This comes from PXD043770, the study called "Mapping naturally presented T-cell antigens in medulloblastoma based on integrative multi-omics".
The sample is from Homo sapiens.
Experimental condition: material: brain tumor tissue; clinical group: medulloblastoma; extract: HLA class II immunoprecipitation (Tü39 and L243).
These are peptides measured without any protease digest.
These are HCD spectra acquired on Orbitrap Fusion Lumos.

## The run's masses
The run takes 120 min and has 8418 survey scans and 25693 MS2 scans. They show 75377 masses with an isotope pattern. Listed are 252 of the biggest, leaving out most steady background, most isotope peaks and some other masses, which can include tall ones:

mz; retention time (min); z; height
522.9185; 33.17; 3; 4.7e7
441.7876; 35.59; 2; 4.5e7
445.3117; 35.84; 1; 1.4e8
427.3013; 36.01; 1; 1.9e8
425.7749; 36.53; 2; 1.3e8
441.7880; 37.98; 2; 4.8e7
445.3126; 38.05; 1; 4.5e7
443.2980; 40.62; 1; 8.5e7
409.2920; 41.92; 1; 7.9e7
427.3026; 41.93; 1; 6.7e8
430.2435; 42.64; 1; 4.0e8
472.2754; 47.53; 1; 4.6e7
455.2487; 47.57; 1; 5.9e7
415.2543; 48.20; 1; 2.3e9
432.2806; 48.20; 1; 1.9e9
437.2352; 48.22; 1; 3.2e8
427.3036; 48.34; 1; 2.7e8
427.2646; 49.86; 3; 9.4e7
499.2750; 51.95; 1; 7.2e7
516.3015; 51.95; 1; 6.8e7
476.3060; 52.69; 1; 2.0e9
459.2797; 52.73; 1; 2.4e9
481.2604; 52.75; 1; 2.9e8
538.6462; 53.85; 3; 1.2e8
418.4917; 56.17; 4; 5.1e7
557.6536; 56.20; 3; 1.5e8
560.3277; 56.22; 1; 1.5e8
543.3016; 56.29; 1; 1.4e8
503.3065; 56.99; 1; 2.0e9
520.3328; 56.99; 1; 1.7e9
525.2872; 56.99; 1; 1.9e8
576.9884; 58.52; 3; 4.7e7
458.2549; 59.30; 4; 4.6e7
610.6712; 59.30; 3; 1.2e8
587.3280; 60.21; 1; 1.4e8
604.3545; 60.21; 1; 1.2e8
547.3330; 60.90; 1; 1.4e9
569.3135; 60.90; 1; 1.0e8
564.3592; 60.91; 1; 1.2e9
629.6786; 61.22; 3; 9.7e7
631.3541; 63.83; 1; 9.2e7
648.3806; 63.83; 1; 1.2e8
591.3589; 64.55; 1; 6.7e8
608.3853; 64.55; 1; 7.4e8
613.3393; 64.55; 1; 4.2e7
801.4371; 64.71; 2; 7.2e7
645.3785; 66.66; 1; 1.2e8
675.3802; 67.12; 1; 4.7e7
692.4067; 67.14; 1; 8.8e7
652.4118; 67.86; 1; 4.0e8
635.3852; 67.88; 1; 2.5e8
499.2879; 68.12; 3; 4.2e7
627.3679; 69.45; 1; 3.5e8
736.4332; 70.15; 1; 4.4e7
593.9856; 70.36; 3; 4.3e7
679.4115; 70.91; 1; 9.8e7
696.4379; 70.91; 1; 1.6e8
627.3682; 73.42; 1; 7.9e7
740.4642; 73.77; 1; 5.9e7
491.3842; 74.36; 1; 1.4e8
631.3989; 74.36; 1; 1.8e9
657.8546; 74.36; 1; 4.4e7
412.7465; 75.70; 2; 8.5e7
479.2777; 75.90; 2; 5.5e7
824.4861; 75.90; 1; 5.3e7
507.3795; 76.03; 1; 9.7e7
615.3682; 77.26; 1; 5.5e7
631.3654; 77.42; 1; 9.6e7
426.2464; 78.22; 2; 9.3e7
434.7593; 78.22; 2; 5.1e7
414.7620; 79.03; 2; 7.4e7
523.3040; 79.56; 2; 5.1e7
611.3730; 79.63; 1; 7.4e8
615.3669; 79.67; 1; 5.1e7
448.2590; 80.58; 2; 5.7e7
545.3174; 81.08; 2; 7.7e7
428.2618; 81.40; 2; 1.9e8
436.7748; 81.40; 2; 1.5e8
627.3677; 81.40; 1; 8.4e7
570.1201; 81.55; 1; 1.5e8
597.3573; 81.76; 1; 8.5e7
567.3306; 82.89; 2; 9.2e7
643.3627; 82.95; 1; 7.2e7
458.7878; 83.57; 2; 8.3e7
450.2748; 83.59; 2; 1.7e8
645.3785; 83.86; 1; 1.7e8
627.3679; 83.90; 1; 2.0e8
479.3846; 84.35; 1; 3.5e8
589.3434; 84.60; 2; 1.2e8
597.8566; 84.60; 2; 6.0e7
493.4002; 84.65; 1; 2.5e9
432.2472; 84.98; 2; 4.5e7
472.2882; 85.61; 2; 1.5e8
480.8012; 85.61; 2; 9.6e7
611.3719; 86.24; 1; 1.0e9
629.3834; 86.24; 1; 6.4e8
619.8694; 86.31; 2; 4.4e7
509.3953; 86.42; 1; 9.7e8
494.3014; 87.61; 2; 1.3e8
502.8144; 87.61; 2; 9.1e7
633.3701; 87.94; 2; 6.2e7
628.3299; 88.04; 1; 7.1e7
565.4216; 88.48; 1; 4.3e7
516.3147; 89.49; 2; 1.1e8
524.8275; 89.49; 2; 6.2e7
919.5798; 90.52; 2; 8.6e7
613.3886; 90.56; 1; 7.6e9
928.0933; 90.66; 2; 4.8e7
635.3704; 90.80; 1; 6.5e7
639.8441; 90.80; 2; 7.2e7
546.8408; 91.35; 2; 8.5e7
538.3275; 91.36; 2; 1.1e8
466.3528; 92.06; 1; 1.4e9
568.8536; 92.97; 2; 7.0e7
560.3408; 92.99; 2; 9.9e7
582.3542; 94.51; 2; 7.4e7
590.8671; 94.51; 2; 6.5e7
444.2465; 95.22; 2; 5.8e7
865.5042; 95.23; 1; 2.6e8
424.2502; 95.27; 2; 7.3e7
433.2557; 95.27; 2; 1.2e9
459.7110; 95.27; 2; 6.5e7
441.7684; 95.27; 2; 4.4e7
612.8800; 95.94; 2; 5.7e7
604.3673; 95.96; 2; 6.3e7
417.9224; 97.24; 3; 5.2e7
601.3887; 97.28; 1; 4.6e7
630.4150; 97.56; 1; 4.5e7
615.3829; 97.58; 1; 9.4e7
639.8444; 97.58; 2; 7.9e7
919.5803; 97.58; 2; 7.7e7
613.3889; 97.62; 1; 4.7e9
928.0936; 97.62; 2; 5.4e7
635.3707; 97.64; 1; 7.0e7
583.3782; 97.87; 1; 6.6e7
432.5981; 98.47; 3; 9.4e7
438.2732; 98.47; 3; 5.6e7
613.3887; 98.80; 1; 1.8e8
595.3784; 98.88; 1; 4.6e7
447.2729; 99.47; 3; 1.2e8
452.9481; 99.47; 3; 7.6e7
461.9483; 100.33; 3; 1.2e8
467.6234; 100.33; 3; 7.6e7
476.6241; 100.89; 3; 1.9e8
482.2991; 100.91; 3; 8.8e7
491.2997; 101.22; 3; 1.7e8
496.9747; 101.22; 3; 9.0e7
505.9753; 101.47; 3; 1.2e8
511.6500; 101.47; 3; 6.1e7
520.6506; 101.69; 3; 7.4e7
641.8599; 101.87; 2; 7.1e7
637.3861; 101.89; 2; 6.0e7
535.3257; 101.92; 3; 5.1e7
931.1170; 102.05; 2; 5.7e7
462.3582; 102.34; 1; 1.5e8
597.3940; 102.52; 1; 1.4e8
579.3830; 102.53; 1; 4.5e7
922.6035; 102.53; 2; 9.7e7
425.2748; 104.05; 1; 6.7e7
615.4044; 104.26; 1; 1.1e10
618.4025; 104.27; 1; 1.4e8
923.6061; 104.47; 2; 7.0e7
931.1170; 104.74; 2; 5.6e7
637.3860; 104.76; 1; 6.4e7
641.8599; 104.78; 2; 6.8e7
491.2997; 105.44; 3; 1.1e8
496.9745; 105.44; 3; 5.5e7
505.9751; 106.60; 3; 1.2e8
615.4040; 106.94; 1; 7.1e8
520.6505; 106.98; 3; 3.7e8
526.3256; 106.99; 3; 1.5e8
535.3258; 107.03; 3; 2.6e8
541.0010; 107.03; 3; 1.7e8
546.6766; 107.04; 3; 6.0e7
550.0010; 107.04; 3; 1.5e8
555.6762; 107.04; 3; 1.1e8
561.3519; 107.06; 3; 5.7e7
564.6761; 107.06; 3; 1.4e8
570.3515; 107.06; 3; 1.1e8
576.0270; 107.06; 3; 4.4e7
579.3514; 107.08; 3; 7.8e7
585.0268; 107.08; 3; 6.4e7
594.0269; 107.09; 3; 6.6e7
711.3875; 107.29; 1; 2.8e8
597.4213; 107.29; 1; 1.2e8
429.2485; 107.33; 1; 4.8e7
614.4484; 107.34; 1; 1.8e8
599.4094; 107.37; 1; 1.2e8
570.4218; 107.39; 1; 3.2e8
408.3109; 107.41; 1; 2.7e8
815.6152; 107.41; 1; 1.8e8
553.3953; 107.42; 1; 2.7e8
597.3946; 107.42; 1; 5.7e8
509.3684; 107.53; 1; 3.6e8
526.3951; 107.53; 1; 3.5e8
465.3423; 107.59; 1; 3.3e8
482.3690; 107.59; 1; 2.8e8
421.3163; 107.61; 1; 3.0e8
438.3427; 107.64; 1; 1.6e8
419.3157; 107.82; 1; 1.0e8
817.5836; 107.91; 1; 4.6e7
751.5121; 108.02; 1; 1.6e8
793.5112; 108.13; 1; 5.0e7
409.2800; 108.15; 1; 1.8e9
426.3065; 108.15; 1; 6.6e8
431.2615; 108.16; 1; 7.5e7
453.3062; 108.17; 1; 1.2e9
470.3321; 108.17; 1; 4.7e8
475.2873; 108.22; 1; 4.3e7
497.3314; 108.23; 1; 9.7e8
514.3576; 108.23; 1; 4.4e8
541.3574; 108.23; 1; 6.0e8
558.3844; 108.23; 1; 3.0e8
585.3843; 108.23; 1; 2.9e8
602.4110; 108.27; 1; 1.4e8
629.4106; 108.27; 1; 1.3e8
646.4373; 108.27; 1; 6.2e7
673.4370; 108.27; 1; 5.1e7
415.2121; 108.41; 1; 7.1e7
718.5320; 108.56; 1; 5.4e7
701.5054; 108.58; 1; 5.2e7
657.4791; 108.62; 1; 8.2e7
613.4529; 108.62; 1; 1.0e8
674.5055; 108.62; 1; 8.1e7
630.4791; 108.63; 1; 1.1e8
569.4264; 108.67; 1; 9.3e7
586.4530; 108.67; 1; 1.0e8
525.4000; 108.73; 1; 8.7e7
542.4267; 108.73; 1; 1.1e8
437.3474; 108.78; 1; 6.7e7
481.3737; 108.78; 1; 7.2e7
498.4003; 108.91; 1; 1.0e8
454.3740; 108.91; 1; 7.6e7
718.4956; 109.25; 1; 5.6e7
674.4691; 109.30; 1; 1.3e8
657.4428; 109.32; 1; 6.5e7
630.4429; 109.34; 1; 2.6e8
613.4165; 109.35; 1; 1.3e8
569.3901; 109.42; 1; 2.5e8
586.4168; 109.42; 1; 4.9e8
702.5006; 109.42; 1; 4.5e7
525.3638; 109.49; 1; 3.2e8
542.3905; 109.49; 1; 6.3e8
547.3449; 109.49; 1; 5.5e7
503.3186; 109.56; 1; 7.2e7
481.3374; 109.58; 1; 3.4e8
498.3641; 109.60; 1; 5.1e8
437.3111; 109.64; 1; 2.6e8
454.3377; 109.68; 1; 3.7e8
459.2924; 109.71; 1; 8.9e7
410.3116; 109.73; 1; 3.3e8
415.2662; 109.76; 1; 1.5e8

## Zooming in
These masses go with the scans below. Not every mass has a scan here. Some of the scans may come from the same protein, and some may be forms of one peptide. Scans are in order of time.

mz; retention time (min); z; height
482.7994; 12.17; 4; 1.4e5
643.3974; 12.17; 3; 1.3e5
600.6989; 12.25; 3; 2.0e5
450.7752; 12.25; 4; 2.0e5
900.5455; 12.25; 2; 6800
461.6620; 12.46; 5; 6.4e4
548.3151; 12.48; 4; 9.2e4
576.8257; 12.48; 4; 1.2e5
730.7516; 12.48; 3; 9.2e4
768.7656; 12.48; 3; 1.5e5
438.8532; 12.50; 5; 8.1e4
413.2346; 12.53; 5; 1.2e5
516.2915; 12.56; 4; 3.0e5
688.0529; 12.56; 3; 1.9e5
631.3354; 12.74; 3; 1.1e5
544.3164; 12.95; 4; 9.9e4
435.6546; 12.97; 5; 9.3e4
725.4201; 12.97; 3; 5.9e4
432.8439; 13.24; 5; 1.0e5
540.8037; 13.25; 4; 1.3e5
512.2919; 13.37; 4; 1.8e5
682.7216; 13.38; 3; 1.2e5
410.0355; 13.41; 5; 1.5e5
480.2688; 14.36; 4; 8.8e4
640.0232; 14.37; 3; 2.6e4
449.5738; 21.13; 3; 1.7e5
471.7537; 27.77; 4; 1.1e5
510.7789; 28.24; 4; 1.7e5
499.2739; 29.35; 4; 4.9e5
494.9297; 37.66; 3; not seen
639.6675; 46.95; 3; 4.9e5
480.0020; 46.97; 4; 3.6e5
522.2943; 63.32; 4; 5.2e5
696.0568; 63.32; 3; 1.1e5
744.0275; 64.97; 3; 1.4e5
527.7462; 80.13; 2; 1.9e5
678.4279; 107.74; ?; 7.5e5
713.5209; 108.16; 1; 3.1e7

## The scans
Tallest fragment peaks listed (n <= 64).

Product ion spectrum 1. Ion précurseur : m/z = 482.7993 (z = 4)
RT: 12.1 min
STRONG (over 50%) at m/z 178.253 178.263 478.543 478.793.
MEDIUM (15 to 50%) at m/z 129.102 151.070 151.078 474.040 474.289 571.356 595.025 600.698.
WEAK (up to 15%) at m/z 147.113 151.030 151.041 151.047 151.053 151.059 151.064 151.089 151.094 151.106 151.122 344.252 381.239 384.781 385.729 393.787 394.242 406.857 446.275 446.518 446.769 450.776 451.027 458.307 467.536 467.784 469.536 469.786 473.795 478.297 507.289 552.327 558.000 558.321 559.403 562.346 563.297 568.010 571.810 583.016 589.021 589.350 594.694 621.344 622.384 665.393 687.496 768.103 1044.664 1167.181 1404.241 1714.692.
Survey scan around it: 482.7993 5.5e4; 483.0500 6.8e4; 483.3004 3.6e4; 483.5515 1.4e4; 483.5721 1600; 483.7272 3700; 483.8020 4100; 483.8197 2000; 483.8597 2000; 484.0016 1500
Assignment: KVRKSSTPEEVKKRKK - firm, 99%
From: Cofilin-1 (CFL1, P23528)
Annotation: 147.113: y1 | 559.403: y4 | 687.496: y5 | 344.252: y5^2 | 393.787: y6^2 | 458.307: y7^2 | 571.356: y9^2 | 381.239: y9^3 | 665.393: y11^2 | 600.698: y15^3 | 450.776: y15^4 | 394.242: b7^2 | 507.289: b9^2 | 571.810: b10^2 | 621.344: b11^2 | 594.694: b15^3 | 129.102: y1-18 | 562.346: y9-18^2 | 385.729: b7-17^2 | 563.297: b10-17^2 | 478.297: parent-18^4 | 478.543: parent-17^4 | 451.027: y15^4 13C | 478.793: parent-17^4 13C

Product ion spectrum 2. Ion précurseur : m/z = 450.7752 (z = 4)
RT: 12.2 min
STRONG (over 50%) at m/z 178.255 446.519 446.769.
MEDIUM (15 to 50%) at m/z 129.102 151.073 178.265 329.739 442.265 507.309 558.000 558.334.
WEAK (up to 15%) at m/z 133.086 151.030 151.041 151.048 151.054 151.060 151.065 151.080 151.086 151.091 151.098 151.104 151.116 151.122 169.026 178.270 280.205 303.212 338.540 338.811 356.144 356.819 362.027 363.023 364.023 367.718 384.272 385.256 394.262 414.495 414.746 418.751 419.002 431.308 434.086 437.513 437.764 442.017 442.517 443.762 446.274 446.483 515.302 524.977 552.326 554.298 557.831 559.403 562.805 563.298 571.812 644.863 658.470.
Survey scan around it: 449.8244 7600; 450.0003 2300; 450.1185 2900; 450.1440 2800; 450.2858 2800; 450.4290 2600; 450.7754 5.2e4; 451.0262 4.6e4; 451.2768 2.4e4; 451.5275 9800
Against scan 1, this peptide measures about 128.10 Da lighter. Shared peaks include scan 1's b10^2. Moved by the same mass, divided by the ion's charge: scan 1's y4 to 431.308 (y3 here), y5 to 559.403 (y4 here), y5^2 to 280.205 (y4^2 here), y6^2 to 329.739 (y5^2 here), y7^2 to 394.262 (y6^2 here).
Assignment: KVRKSSTPEEVKKRK - firm, 99%
From: Cofilin-1 (CFL1, P23528)
Annotation: 303.212: y2 | 431.308: y3 | 559.403: y4 | 280.205: y4^2 | 658.470: y5 | 329.739: y5^2 | 394.262: y6^2 | 507.309: y8^2 | 338.540: y8^3 | 557.831: y9^2 | 644.863: y11^2 | 524.977: y13^3 | 558.000: y14^3 | 418.751: y14^4 | 384.272: b3 | 571.812: b10^2 | 129.102: y1-18 | 385.256: y6-18^2 | 562.805: b10-18^2 | 563.298: b10-17^2 | 446.274: parent-18^4 | 446.519: parent-17^4 | 356.144: PEE internal | 419.002: y14^4 13C | 446.769: parent-17^4 13C | 558.334: y14^3 13C

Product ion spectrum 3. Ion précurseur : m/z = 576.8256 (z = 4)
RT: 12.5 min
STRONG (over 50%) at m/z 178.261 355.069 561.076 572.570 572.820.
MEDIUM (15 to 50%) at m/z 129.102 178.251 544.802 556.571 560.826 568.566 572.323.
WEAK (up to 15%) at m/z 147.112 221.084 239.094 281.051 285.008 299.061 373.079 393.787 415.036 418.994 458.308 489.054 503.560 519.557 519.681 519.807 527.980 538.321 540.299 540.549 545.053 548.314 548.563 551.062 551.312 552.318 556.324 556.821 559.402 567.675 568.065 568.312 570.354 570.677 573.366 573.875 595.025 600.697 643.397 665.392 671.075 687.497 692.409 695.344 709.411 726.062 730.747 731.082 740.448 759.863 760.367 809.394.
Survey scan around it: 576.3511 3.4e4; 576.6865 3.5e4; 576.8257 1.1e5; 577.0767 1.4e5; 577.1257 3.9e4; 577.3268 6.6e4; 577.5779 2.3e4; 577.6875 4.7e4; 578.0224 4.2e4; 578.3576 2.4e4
Relative to scan 1, this peptide measures about 376.11 Da heavier. Recurring here: scan 1's y1, y4, y5, y6^2, y7^2, y11^2 and y15^3. Moved by the same mass, divided by the ion's charge: that scan's b9^2 to 695.344 (b12^2 here), b10^2 to 759.863 (b13^2 here), b11^2 to 809.394 (b14^2 here).
Assignment: NDM[Oxidation]KVRKSSTPEEVKKRKK - firm, 99%
From: Cofilin-1 (CFL1, P23528)
Annotation: 147.112: y1 | 559.402: y4 | 687.497: y5 | 393.787: y6^2 | 458.308: y7^2 | 665.392: y11^2 | 567.675: y14^3 | 600.697: y15^3 | 643.397: y16^3 | 692.409: y17^3 | 519.557: y17^4 | 730.747: y18^3 | 548.314: y18^4 | 695.344: b12^2 | 759.863: b13^2 | 809.394: b14^2 | 129.102: y1-18 | 560.826: parent-64^4 | 572.323: parent-18^4 | 572.570: parent-17^4 | 519.807: y17^4 13C | 548.563: y18^4 13C | 561.076: parent-64^4 13C | 572.820: parent-17^4 13C | 731.082: y18^3 13C | 760.367: b13^2 13C

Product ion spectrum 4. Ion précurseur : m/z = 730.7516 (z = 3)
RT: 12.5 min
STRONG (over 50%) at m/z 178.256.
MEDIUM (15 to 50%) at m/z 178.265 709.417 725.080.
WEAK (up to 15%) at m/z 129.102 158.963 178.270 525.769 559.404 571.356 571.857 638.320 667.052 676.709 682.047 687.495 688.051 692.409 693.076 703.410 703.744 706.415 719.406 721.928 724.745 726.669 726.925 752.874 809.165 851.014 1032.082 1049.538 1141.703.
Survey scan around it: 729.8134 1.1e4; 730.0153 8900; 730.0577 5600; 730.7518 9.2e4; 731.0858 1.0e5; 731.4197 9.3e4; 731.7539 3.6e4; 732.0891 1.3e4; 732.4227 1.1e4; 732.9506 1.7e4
Against scan 3, the neutral mass is about 114.04 Da lighter. Shared peaks include that scan's y4, y5 and y17^3. Moved by the same mass, divided by the ion's charge: that scan's b12^2 to 638.320 (b11^2 here).
Assignment: DM[Oxidation]KVRKSSTPEEVKKRKK - good, 90%
From: Cofilin-1 (CFL1, P23528)
Annotation: 559.404: y4 | 687.495: y5 | 1141.703: y9 | 571.356: y9^2 | 851.014: y14^2 | 692.409: y17^3 | 1049.538: b9 | 638.320: b11^2 | 129.102: y1-18 | 709.417: parent-64^3 | 724.745: parent-18^3 | 725.080: parent-17^3 | 571.857: y9^2 13C

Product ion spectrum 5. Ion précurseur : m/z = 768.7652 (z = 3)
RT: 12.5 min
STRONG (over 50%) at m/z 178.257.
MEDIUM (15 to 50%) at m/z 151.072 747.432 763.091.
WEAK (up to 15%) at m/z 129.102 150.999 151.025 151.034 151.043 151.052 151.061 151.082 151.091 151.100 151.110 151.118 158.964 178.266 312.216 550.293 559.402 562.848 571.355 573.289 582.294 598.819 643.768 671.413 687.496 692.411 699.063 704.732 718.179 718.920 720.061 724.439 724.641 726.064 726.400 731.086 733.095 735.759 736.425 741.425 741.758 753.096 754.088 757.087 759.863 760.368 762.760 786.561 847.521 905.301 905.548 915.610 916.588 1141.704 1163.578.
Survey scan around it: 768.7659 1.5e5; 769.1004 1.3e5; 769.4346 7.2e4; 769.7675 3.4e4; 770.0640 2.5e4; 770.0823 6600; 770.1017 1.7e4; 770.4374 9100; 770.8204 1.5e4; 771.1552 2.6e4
Same neutral mass as scan 3, in a different charge state and at about the same time. The peaks in common include that scan's b13^2, y4, y5 and y17^3.
Assignment: NDM[Oxidation]KVRKSSTPEEVKKRKK - good, 90%
From: Cofilin-1 (CFL1, P23528)
Annotation: 559.402: y4 | 687.496: y5 | 786.561: y6 | 915.610: y7 | 1141.704: y9 | 571.355: y9^2 | 692.411: y17^3 | 760.368: b6 | 1163.578: b10 | 582.294: b10^2 | 759.863: b13^2 | 129.102: y1-18 | 562.848: y9-17^2 | 573.289: b10-18^2 | 747.432: parent-64^3 | 762.760: parent-18^3 | 763.091: parent-17^3

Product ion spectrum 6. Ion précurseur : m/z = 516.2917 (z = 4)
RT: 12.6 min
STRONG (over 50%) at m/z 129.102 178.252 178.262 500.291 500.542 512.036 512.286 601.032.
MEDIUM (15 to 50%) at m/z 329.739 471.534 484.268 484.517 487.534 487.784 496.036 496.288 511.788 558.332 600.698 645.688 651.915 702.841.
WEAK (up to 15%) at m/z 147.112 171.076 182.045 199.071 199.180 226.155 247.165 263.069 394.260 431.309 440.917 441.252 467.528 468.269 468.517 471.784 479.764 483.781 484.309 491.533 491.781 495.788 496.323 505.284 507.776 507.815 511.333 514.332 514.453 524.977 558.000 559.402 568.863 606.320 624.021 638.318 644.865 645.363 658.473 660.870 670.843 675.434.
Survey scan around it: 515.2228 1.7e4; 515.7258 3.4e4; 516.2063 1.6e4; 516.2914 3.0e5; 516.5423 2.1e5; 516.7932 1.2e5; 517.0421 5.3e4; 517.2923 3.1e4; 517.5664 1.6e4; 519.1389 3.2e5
Compared with scan 4, the neutral mass is about 128.10 Da lighter. Shared peaks include scan 4's b11^2. Moved by the same mass: scan 4's y4 to 431.309 (y3 here), y5 to 559.402 (y4 here).
Assignment: DM[Oxidation]KVRKSSTPEEVKKRK - firm, 99%
From: Cofilin-1 (CFL1, P23528)
Annotation: 147.112: y1 | 431.309: y3 | 559.402: y4 | 658.473: y5 | 329.739: y5^2 | 394.260: y6^2 | 644.865: y11^2 | 524.977: y13^3 | 558.000: y14^3 | 600.698: y15^3 | 487.534: y16^4 | 263.069: b2 | 638.318: b11^2 | 702.841: b12^2 | 129.102: y1-18 | 199.071: b2-64 | 500.291: parent-64^4 | 511.788: parent-18^4 | 512.036: parent-17^4 | 487.784: y16^4 13C | 500.542: parent-64^4 13C | 512.286: parent-17^4 13C | 558.332: y14^3 13C | 601.032: y15^3 13C

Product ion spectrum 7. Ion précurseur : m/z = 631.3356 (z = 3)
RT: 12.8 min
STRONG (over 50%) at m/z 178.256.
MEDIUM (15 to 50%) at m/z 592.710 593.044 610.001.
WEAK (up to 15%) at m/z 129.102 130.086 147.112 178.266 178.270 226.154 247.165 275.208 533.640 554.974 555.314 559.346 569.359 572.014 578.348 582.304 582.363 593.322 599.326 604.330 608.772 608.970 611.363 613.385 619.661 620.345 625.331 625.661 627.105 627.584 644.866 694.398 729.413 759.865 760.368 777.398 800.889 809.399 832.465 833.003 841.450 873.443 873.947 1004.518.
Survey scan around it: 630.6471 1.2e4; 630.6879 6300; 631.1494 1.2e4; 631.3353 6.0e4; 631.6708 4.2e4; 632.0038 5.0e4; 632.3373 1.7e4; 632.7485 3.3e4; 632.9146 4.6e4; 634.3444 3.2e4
Relative to scan 3, the neutral mass is about 412.29 Da lighter. The peaks in common include that scan's b13^2, b14^2 and y1. Shifted by that mass, divided by the ion's charge: scan 3's y5 to 275.208 (y2 here), y17^3 to 554.974 (y14^3 here), y18^3 to 593.322 (y15^3 here).
Assignment: NDM[Oxidation]KVRKSSTPEEVKK - firm, 99%
From: Cofilin-1 (CFL1, P23528)
Annotation: 147.112: y1 | 275.208: y2 | 729.413: y6 | 1004.518: y9 | 644.866: y11^2 | 694.398: y12^2 | 554.974: y14^3 | 593.322: y15^3 | 760.368: b6 | 759.865: b13^2 | 809.399: b14^2 | 873.443: b15^2 | 129.102: y1-18 | 130.086: y1-17 | 800.889: b14-17^2 | 610.001: parent-64^3 | 625.331: parent-18^3 | 625.661: parent-17^3 | 873.947: b15^2 13C

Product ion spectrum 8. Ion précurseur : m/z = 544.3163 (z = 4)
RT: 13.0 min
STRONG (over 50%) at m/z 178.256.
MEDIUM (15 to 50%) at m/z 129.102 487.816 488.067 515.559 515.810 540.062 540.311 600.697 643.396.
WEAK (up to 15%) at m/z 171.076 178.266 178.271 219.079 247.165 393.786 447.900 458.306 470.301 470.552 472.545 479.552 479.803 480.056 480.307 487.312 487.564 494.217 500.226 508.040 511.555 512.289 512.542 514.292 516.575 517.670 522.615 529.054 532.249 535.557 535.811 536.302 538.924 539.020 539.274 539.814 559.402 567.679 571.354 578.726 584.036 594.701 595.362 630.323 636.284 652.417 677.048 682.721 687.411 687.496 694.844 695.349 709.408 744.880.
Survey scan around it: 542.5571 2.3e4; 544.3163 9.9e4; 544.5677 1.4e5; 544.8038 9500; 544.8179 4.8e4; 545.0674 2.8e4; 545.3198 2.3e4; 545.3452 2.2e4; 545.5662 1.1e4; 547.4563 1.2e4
Against scan 4, the neutral mass is about 16.00 Da lighter. Shared peaks include that scan's y4, y5 and y9^2. Shifted by that mass, divided by the ion's charge: scan 4's b11^2 to 630.323.
Assignment: DMKVRKSSTPEEVKKRKK - good, 90%
From: Cofilin-1 (CFL1, P23528)
Annotation: 559.402: y4 | 687.496: y5 | 393.786: y6^2 | 458.306: y7^2 | 571.354: y9^2 | 567.679: y14^3 | 600.697: y15^3 | 643.396: y16^3 | 515.559: y17^4 | 630.323: b11^2 | 694.844: b12^2 | 129.102: y1-18 | 219.079: a2 | 539.814: parent-18^4 | 540.062: parent-17^4 | 515.810: y17^4 13C | 540.311: parent-17^4 13C | 695.349: b12^2 13C

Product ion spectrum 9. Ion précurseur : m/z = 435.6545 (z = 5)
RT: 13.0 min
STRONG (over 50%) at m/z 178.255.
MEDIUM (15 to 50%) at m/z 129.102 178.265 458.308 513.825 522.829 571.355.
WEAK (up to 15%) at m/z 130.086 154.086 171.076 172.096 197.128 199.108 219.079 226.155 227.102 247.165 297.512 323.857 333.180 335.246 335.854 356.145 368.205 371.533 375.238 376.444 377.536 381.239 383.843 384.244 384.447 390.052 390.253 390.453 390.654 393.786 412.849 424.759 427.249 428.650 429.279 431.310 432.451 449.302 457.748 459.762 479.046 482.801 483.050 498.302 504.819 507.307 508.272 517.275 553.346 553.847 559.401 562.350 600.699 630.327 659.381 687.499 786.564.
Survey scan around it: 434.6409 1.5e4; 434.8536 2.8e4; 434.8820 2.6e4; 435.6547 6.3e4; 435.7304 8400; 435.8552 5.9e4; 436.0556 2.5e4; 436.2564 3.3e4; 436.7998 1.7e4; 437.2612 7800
Same neutral mass as scan 8, in a different charge state and at about the same time. Shared peaks include that scan's y4, y5, y6^2, y7^2, y9^2 and y15^3.
Assignment: DMKVRKSSTPEEVKKRKK - firm, 99%
From: Cofilin-1 (CFL1, P23528)
Annotation: 431.310: y3 | 559.401: y4 | 687.499: y5 | 786.564: y6 | 393.786: y6^2 | 458.308: y7^2 | 522.829: y8^2 | 571.355: y9^2 | 381.239: y9^3 | 600.699: y15^3 | 517.275: b9^2 | 377.536: b10^3 | 129.102: y1-18 | 130.086: y1-17 | 449.302: y7-18^2 | 513.825: y8-18^2 | 562.350: y9-18^2 | 457.748: b8-18^2 | 508.272: b9-18^2 | 219.079: a2 | 356.145: PEE internal

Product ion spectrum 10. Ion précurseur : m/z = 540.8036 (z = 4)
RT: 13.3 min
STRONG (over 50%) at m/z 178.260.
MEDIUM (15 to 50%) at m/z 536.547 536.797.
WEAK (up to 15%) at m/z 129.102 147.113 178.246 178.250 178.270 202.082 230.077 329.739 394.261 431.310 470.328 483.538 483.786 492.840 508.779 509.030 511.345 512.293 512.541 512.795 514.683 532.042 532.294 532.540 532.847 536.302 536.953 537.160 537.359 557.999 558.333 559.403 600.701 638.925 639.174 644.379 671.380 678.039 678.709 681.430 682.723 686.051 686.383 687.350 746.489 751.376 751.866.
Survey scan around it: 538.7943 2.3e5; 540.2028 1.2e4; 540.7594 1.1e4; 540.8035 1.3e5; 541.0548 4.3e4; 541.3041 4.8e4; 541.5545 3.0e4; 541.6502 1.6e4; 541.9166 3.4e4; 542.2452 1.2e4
Relative to scan 2, this peptide measures about 360.11 Da heavier. Recurring here: scan 2's y3, y4, y5^2, y6^2 and y14^3. Moved by the same mass, divided by the ion's charge: that scan's b10^2 to 751.866 (b13^2 here).
Assignment: NDMKVRKSSTPEEVKKRK - firm, 99%
From: Cofilin-1 (CFL1, P23528)
Annotation: 147.113: y1 | 431.310: y3 | 559.403: y4 | 329.739: y5^2 | 394.261: y6^2 | 557.999: y14^3 | 600.701: y15^3 | 644.379: y16^3 | 483.538: y16^4 | 682.723: y17^3 | 512.293: y17^4 | 230.077: b2 | 687.350: b12^2 | 751.866: b13^2 | 129.102: y1-18 | 202.082: a2 | 536.302: parent-18^4 | 536.547: parent-17^4 | 483.786: y16^4 13C | 512.541: y17^4 13C | 512.795: y17^4 13C2 | 536.797: parent-17^4 13C

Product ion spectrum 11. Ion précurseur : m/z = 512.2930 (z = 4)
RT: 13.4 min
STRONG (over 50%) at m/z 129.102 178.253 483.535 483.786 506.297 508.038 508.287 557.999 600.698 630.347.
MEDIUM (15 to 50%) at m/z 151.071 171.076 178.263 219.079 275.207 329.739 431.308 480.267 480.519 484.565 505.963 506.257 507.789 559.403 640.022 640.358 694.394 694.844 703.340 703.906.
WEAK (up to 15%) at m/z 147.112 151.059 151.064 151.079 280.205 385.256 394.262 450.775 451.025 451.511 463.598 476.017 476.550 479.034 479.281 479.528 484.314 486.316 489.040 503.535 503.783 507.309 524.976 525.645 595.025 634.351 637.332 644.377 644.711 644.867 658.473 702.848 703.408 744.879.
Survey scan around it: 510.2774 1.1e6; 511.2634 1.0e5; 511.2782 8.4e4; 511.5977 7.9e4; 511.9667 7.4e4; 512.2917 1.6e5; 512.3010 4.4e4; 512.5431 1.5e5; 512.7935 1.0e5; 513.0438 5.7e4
Relative to scan 6, this peptide measures about 15.99 Da lighter. Shared peaks include scan 6's y4, y5, y5^2, y6^2, y11^2, y13^3, y14^3 and y15^3. Moved by the same mass, divided by the ion's charge: that scan's b12^2 to 694.844, y16^4 to 483.535.
Assignment: DMKVRKSSTPEEVKKRK - firm, 99%
From: Cofilin-1 (CFL1, P23528)
Annotation: 147.112: y1 | 431.308: y3 | 559.403: y4 | 280.205: y4^2 | 658.473: y5 | 329.739: y5^2 | 394.262: y6^2 | 507.309: y8^2 | 644.867: y11^2 | 524.976: y13^3 | 557.999: y14^3 | 600.698: y15^3 | 450.775: y15^4 | 644.377: y16^3 | 483.535: y16^4 | 694.844: b12^2 | 129.102: y1-18 | 385.256: y6-18^2 | 219.079: a2 | 507.789: parent-18^4 | 508.038: parent-17^4 | 451.025: y15^4 13C | 483.786: y16^4 13C | 508.287: parent-17^4 13C | 644.711: y16^3 13C

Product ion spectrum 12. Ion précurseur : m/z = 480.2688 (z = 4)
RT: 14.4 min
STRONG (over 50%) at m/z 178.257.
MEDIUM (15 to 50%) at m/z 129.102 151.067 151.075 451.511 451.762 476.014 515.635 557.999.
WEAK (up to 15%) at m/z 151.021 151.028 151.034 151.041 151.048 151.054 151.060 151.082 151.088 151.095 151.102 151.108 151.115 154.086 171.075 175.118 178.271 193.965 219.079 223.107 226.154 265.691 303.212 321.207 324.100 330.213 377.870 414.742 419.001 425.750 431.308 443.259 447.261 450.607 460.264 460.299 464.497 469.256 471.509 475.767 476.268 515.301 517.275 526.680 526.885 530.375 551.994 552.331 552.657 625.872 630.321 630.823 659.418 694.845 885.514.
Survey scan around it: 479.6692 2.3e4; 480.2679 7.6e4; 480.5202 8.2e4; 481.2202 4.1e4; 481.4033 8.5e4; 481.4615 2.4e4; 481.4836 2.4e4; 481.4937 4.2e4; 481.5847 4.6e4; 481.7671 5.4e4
Compared with scan 11, the neutral mass is about 128.10 Da lighter. The peaks in common include scan 11's b12^2. Shifted by that mass, divided by the ion's charge: that scan's y3 to 303.212 (y2 here), y4 to 431.308 (y3 here), y5 to 530.375 (y4 here), y5^2 to 265.691 (y4^2 here), y6^2 to 330.213 (y5^2 here).
Assignment: DMKVRKSSTPEEVKKR - firm, 99%
From: Cofilin-1 (CFL1, P23528)
Annotation: 175.118: y1 | 303.212: y2 | 431.308: y3 | 530.375: y4 | 265.691: y4^2 | 659.418: y5 | 330.213: y5^2 | 885.514: y7 | 443.259: y7^2 | 515.301: y13^3 | 557.999: y14^3 | 451.511: y15^4 | 517.275: b9^2 | 630.321: b11^2 | 694.845: b12^2 | 321.207: y5-18^2 | 219.079: a2 | 475.767: parent-18^4 | 476.014: parent-17^4 | 451.762: y15^4 13C | 476.268: parent-17^4 13C | 515.635: y13^3 13C

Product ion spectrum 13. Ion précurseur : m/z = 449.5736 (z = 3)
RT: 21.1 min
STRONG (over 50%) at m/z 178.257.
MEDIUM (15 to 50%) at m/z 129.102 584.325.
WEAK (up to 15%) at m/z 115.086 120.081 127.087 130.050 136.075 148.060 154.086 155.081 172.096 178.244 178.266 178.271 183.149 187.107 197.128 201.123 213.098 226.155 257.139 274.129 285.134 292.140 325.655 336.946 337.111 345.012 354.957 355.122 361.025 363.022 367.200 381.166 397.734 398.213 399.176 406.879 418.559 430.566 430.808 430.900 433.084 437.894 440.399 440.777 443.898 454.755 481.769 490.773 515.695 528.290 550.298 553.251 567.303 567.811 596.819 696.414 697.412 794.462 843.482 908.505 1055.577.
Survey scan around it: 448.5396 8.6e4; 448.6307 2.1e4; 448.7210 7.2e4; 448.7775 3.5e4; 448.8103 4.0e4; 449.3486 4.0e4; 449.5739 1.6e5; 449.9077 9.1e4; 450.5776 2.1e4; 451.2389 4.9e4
Assignment: GPHFNPLSRKHG - firm, 99%
From: Superoxide dismutase [Cu-Zn] (SOD1, P00441)
Annotation: 213.098: y2 | 584.325: y5 | 697.412: y6 | 794.462: y7 | 397.734: y7^2 | 908.505: y8 | 454.755: y8^2 | 1055.577: y9 | 528.290: y9^2 | 596.819: y10^2 | 398.213: y10^3 | 430.566: y11^3 | 155.081: b2 | 292.140: b3 | 553.251: b5 | 325.655: b6^2 | 567.811: b10^2 | 567.303: y5-17 | 274.129: b3-18 | 127.087: a2 | 443.898: parent-17^3 | 399.176: HFN internal | 120.081: Imm-F | 430.900: y11^3 13C

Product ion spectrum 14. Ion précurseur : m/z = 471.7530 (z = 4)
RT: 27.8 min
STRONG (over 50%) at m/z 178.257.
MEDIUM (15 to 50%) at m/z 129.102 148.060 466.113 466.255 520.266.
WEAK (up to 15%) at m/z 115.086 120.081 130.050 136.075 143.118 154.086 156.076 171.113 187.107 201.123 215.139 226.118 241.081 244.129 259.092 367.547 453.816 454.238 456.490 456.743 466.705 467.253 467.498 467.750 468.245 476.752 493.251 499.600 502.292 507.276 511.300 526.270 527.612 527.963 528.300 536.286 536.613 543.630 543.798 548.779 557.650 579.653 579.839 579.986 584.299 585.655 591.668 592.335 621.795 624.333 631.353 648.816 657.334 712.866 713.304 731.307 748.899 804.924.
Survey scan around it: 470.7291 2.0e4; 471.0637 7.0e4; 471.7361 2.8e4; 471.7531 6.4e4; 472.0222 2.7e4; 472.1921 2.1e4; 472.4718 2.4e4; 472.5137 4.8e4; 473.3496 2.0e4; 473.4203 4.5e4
Assignment: [Gln->pyro-Glu]-QERKRAQSEAEKLAKE - good, 90%
From: Moesin (MSN, P26038)
Annotation: 148.060: y1 | 591.668: y15^3 | 241.081: b2 | 548.779: b9^2 | 584.299: b10^2 | 648.816: b11^2 | 712.866: b12^2 | 804.924: b14^2 | 579.653: b15^3 | 130.050: y1-18 | 507.276: b4-18 | 467.253: parent-18^4 | 467.498: parent-17^4 | 467.750: parent-17^4 13C | 579.986: b15^3 13C

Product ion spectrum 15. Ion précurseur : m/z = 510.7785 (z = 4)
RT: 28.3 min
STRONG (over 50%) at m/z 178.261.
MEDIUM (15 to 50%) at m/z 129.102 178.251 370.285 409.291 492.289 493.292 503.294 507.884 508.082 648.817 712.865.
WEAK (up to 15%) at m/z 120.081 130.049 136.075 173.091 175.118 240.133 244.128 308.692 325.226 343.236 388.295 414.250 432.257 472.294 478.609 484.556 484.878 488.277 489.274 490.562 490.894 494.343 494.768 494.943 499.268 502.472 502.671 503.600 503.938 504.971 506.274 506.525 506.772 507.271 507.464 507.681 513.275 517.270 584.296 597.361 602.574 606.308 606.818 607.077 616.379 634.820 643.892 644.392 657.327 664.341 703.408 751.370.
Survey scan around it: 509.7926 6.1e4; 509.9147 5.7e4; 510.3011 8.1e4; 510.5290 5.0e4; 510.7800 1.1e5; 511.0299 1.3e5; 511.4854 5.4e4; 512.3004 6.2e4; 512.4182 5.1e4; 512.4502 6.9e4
Relative to scan 14, this peptide measures about 156.10 Da heavier. Shared peaks include scan 14's b10^2, b11^2 and b12^2.
Assignment: [Gln->pyro-Glu]-QERKRAQSEAEKLAKER - good, 90%
From: Moesin (MSN, P26038)
Annotation: 175.118: y1 | 432.257: y3 | 503.294: y4 | 616.379: y5 | 308.692: y5^2 | 584.296: b10^2 | 648.817: b11^2 | 712.865: b12^2 | 513.275: b13^3 | 414.250: y3-18 | 507.271: b4-18 | 506.274: parent-18^4 | 506.525: parent-17^4 | 506.772: parent-17^4 13C

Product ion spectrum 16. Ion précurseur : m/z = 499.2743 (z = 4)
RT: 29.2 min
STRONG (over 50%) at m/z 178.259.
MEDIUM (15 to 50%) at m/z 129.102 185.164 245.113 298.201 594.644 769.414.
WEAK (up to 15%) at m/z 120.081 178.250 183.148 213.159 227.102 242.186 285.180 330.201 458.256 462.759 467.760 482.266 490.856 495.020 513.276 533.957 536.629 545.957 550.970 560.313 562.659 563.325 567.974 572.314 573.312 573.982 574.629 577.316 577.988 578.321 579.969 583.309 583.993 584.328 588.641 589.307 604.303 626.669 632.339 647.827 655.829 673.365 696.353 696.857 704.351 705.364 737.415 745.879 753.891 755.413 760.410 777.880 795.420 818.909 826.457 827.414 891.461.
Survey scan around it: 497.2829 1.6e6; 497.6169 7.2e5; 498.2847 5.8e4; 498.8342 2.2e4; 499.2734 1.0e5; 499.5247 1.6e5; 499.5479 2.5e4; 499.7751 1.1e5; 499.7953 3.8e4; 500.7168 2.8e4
Assignment: VIKVFNDM[Oxidation]KVRKSSTPE - good, 90%
From: Cofilin-1 (CFL1, P23528)
Annotation: 245.113: y2 | 704.351: y12^2 | 777.880: y13^2 | 827.414: y14^2 | 891.461: y15^2 | 594.644: y15^3 | 632.339: y16^3 | 213.159: b2 | 583.993: b15^3 | 227.102: y2-18 | 745.879: y13-64^2 | 795.420: y14-64^2 | 818.909: y14-17^2 | 185.164: a2 | 495.020: parent-17^4 | 120.081: Imm-F | 584.328: b15^3 13C

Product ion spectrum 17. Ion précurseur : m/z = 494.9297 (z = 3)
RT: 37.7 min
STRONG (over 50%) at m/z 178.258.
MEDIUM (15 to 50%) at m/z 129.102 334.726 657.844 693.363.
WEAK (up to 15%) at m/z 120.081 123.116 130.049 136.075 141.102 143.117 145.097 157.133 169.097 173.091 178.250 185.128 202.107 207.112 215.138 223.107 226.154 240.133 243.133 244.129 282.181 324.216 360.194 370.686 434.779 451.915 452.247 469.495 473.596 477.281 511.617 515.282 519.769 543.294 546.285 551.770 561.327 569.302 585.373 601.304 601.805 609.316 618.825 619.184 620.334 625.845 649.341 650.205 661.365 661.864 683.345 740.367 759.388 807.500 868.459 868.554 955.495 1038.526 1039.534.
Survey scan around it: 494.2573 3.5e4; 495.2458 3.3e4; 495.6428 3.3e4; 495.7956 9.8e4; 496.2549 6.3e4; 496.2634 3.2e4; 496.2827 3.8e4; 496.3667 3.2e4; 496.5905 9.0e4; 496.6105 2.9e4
Assignment: PALVM[Oxidation]SKGHRIEE - firm, 99%
From: Large ribosomal subunit protein uL4 (RPL4, P36578)
Annotation: 546.285: y4 | 683.345: y5 | 740.367: y6 | 370.686: y6^2 | 868.459: y7 | 955.495: y8 | 551.770: y9^2 | 601.304: y10^2 | 657.844: y11^2 | 693.363: y12^2 | 169.097: b2 | 282.181: b3 | 130.049: y1-18 | 1038.526: y9-64 | 519.769: y9-64^2 | 569.302: y10-64^2 | 625.845: y11-64^2 | 661.365: y12-64^2 | 141.102: a2 | 473.596: parent-64^3 | 360.194: LVM[Oxidation] internal | 601.805: y10^2 13C | 661.864: y12-64^2 13C | 1039.534: y9-64 13C

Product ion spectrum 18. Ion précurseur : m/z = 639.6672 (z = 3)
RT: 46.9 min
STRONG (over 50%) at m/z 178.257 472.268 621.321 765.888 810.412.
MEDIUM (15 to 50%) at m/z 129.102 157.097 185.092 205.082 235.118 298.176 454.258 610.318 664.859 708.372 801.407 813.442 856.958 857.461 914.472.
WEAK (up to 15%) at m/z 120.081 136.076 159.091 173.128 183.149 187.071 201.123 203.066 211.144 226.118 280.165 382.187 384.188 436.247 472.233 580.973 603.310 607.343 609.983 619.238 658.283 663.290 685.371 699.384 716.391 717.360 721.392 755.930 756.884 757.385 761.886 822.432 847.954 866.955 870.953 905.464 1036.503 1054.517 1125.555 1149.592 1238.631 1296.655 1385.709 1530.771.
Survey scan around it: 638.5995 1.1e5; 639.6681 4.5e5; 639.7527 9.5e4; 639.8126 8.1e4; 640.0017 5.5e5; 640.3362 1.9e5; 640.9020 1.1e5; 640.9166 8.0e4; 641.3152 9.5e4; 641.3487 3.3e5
Assignment: SPIPHFIAKRVTYDSDA - firm, 99%
From: Leptin receptor gene-related protein (LEPROT, O15243)
Annotation: 205.082: y2 | 1054.517: y9 | 1125.555: y10 | 1238.631: y11 | 1385.709: y12 | 761.886: y13^2 | 810.412: y14^2 | 866.955: y15^2 | 185.092: b2 | 298.176: b3 | 755.930: b13^2 | 813.442: b14^2 | 856.958: b15^2 | 914.472: b16^2 | 187.071: y2-18 | 1036.503: y9-18 | 801.407: y14-18^2 | 280.165: b3-18 | 847.954: b15-18^2 | 905.464: b16-18^2 | 157.097: a2 | 382.187: PHF internal | 120.081: Imm-F | 136.076: Imm-Y | 857.461: b15^2 13C

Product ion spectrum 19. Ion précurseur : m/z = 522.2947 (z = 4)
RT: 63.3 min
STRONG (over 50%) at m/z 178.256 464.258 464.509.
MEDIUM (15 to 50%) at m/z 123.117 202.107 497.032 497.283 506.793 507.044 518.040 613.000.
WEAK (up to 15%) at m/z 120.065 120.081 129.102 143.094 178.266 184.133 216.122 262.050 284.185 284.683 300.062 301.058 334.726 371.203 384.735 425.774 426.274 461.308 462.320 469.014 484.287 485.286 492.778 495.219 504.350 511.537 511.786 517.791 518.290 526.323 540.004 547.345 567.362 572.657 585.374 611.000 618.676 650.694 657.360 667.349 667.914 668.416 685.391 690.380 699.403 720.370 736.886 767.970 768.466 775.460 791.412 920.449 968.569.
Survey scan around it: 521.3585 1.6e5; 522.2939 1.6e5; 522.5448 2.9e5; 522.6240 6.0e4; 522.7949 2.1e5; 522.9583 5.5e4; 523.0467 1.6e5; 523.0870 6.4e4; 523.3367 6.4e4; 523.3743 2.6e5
Assignment: VRDLLRYFYSRRIDIT - good, 90%
From: Galectin-3-binding protein (LGALS3BP, Q08380)
Annotation: 120.065: y1 | 667.349: y10^2 | 572.657: y13^3 | 611.000: y14^3 | 371.203: b3 | 484.287: b4 | 618.676: b14^3 | 736.886: y11-17^2 | 120.081: b2-17^2 | 517.791: parent-18^4 | 518.040: parent-17^4 | 518.290: parent-17^4 13C

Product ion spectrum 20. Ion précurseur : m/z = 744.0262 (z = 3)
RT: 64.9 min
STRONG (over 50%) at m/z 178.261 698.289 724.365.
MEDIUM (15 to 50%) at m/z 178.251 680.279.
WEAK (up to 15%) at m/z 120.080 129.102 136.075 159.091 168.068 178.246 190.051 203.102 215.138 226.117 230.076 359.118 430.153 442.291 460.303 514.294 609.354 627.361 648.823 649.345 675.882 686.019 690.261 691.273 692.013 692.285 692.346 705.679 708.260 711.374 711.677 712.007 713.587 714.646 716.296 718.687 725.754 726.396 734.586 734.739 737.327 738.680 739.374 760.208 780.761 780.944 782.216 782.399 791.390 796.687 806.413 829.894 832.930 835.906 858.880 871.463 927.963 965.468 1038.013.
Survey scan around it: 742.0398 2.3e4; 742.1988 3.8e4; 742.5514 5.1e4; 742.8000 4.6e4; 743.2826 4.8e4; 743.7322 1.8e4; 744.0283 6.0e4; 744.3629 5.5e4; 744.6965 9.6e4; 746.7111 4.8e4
Assignment: no peptide assigned

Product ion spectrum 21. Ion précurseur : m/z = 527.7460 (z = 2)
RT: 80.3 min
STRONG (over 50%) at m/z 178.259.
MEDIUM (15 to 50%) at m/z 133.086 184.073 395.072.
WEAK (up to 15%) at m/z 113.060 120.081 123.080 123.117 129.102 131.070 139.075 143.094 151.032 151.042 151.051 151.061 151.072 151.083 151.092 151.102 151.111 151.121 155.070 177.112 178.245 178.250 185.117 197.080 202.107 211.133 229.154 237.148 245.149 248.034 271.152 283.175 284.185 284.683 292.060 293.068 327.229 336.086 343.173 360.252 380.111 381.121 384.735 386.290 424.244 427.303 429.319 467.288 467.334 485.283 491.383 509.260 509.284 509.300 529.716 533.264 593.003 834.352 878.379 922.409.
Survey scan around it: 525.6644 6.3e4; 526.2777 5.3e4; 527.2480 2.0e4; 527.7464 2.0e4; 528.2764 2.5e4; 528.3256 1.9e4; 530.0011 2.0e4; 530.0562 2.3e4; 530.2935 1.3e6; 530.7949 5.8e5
Assignment: no peptide assigned

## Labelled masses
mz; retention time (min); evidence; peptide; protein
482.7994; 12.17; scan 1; KVRKSSTPEEVKKRKK; CFL1
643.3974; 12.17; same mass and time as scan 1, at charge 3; KVRKSSTPEEVKKRKK; CFL1
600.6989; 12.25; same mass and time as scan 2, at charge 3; KVRKSSTPEEVKKRK; CFL1
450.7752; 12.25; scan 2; KVRKSSTPEEVKKRK; CFL1
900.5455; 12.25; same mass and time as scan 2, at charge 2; KVRKSSTPEEVKKRK; CFL1
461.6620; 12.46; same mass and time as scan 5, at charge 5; NDM[Oxidation]KVRKSSTPEEVKKRKK; CFL1
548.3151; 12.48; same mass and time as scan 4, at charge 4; DM[Oxidation]KVRKSSTPEEVKKRKK; CFL1
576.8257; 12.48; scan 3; NDM[Oxidation]KVRKSSTPEEVKKRKK; CFL1
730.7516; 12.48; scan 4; DM[Oxidation]KVRKSSTPEEVKKRKK; CFL1
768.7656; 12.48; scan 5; NDM[Oxidation]KVRKSSTPEEVKKRKK; CFL1
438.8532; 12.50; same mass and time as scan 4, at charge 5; DM[Oxidation]KVRKSSTPEEVKKRKK; CFL1
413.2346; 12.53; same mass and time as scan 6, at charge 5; DM[Oxidation]KVRKSSTPEEVKKRK; CFL1
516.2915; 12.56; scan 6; DM[Oxidation]KVRKSSTPEEVKKRK; CFL1
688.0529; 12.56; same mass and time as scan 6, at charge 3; DM[Oxidation]KVRKSSTPEEVKKRK; CFL1
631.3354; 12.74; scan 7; NDM[Oxidation]KVRKSSTPEEVKK; CFL1
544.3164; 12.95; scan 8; DMKVRKSSTPEEVKKRKK; CFL1
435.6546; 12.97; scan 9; DMKVRKSSTPEEVKKRKK; CFL1
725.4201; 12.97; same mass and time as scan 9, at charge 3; DMKVRKSSTPEEVKKRKK; CFL1
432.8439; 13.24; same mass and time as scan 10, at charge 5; NDMKVRKSSTPEEVKKRK; CFL1
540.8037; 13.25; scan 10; NDMKVRKSSTPEEVKKRK; CFL1
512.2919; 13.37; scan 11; DMKVRKSSTPEEVKKRK; CFL1
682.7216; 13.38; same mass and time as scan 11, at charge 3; DMKVRKSSTPEEVKKRK; CFL1
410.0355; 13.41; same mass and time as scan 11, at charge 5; DMKVRKSSTPEEVKKRK; CFL1
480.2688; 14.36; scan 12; DMKVRKSSTPEEVKKR; CFL1
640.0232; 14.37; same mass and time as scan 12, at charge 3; DMKVRKSSTPEEVKKR; CFL1
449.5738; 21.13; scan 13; GPHFNPLSRKHG; SOD1
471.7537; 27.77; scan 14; [Gln->pyro-Glu]-QERKRAQSEAEKLAKE; MSN
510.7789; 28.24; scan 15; [Gln->pyro-Glu]-QERKRAQSEAEKLAKER; MSN
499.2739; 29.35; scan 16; VIKVFNDM[Oxidation]KVRKSSTPE; CFL1
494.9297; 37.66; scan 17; PALVM[Oxidation]SKGHRIEE; RPL4
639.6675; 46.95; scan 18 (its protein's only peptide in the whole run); SPIPHFIAKRVTYDSDA; LEPROT (rests on one peptide)
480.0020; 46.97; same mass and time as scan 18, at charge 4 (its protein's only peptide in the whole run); SPIPHFIAKRVTYDSDA; LEPROT (rests on one peptide)
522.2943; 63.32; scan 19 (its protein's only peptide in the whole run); VRDLLRYFYSRRIDIT; LGALS3BP (rests on one peptide)
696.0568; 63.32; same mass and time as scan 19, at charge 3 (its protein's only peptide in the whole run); VRDLLRYFYSRRIDIT; LGALS3BP (rests on one peptide)
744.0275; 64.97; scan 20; unknown; -
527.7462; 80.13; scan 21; unknown; -
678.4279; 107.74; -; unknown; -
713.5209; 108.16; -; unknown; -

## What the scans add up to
- Scans 1, 2, 3, 4, 5, 6, 7, 8, 9, 10, 11, 12 and 16: 9 peptides of Cofilin-1 (CFL1, P23528). These scans cover residues 11-34 of its 166 residues.
- Scans 14 and 15: 2 peptides of Moesin (MSN, P26038). These scans cover residues 377-393 of its 577 residues.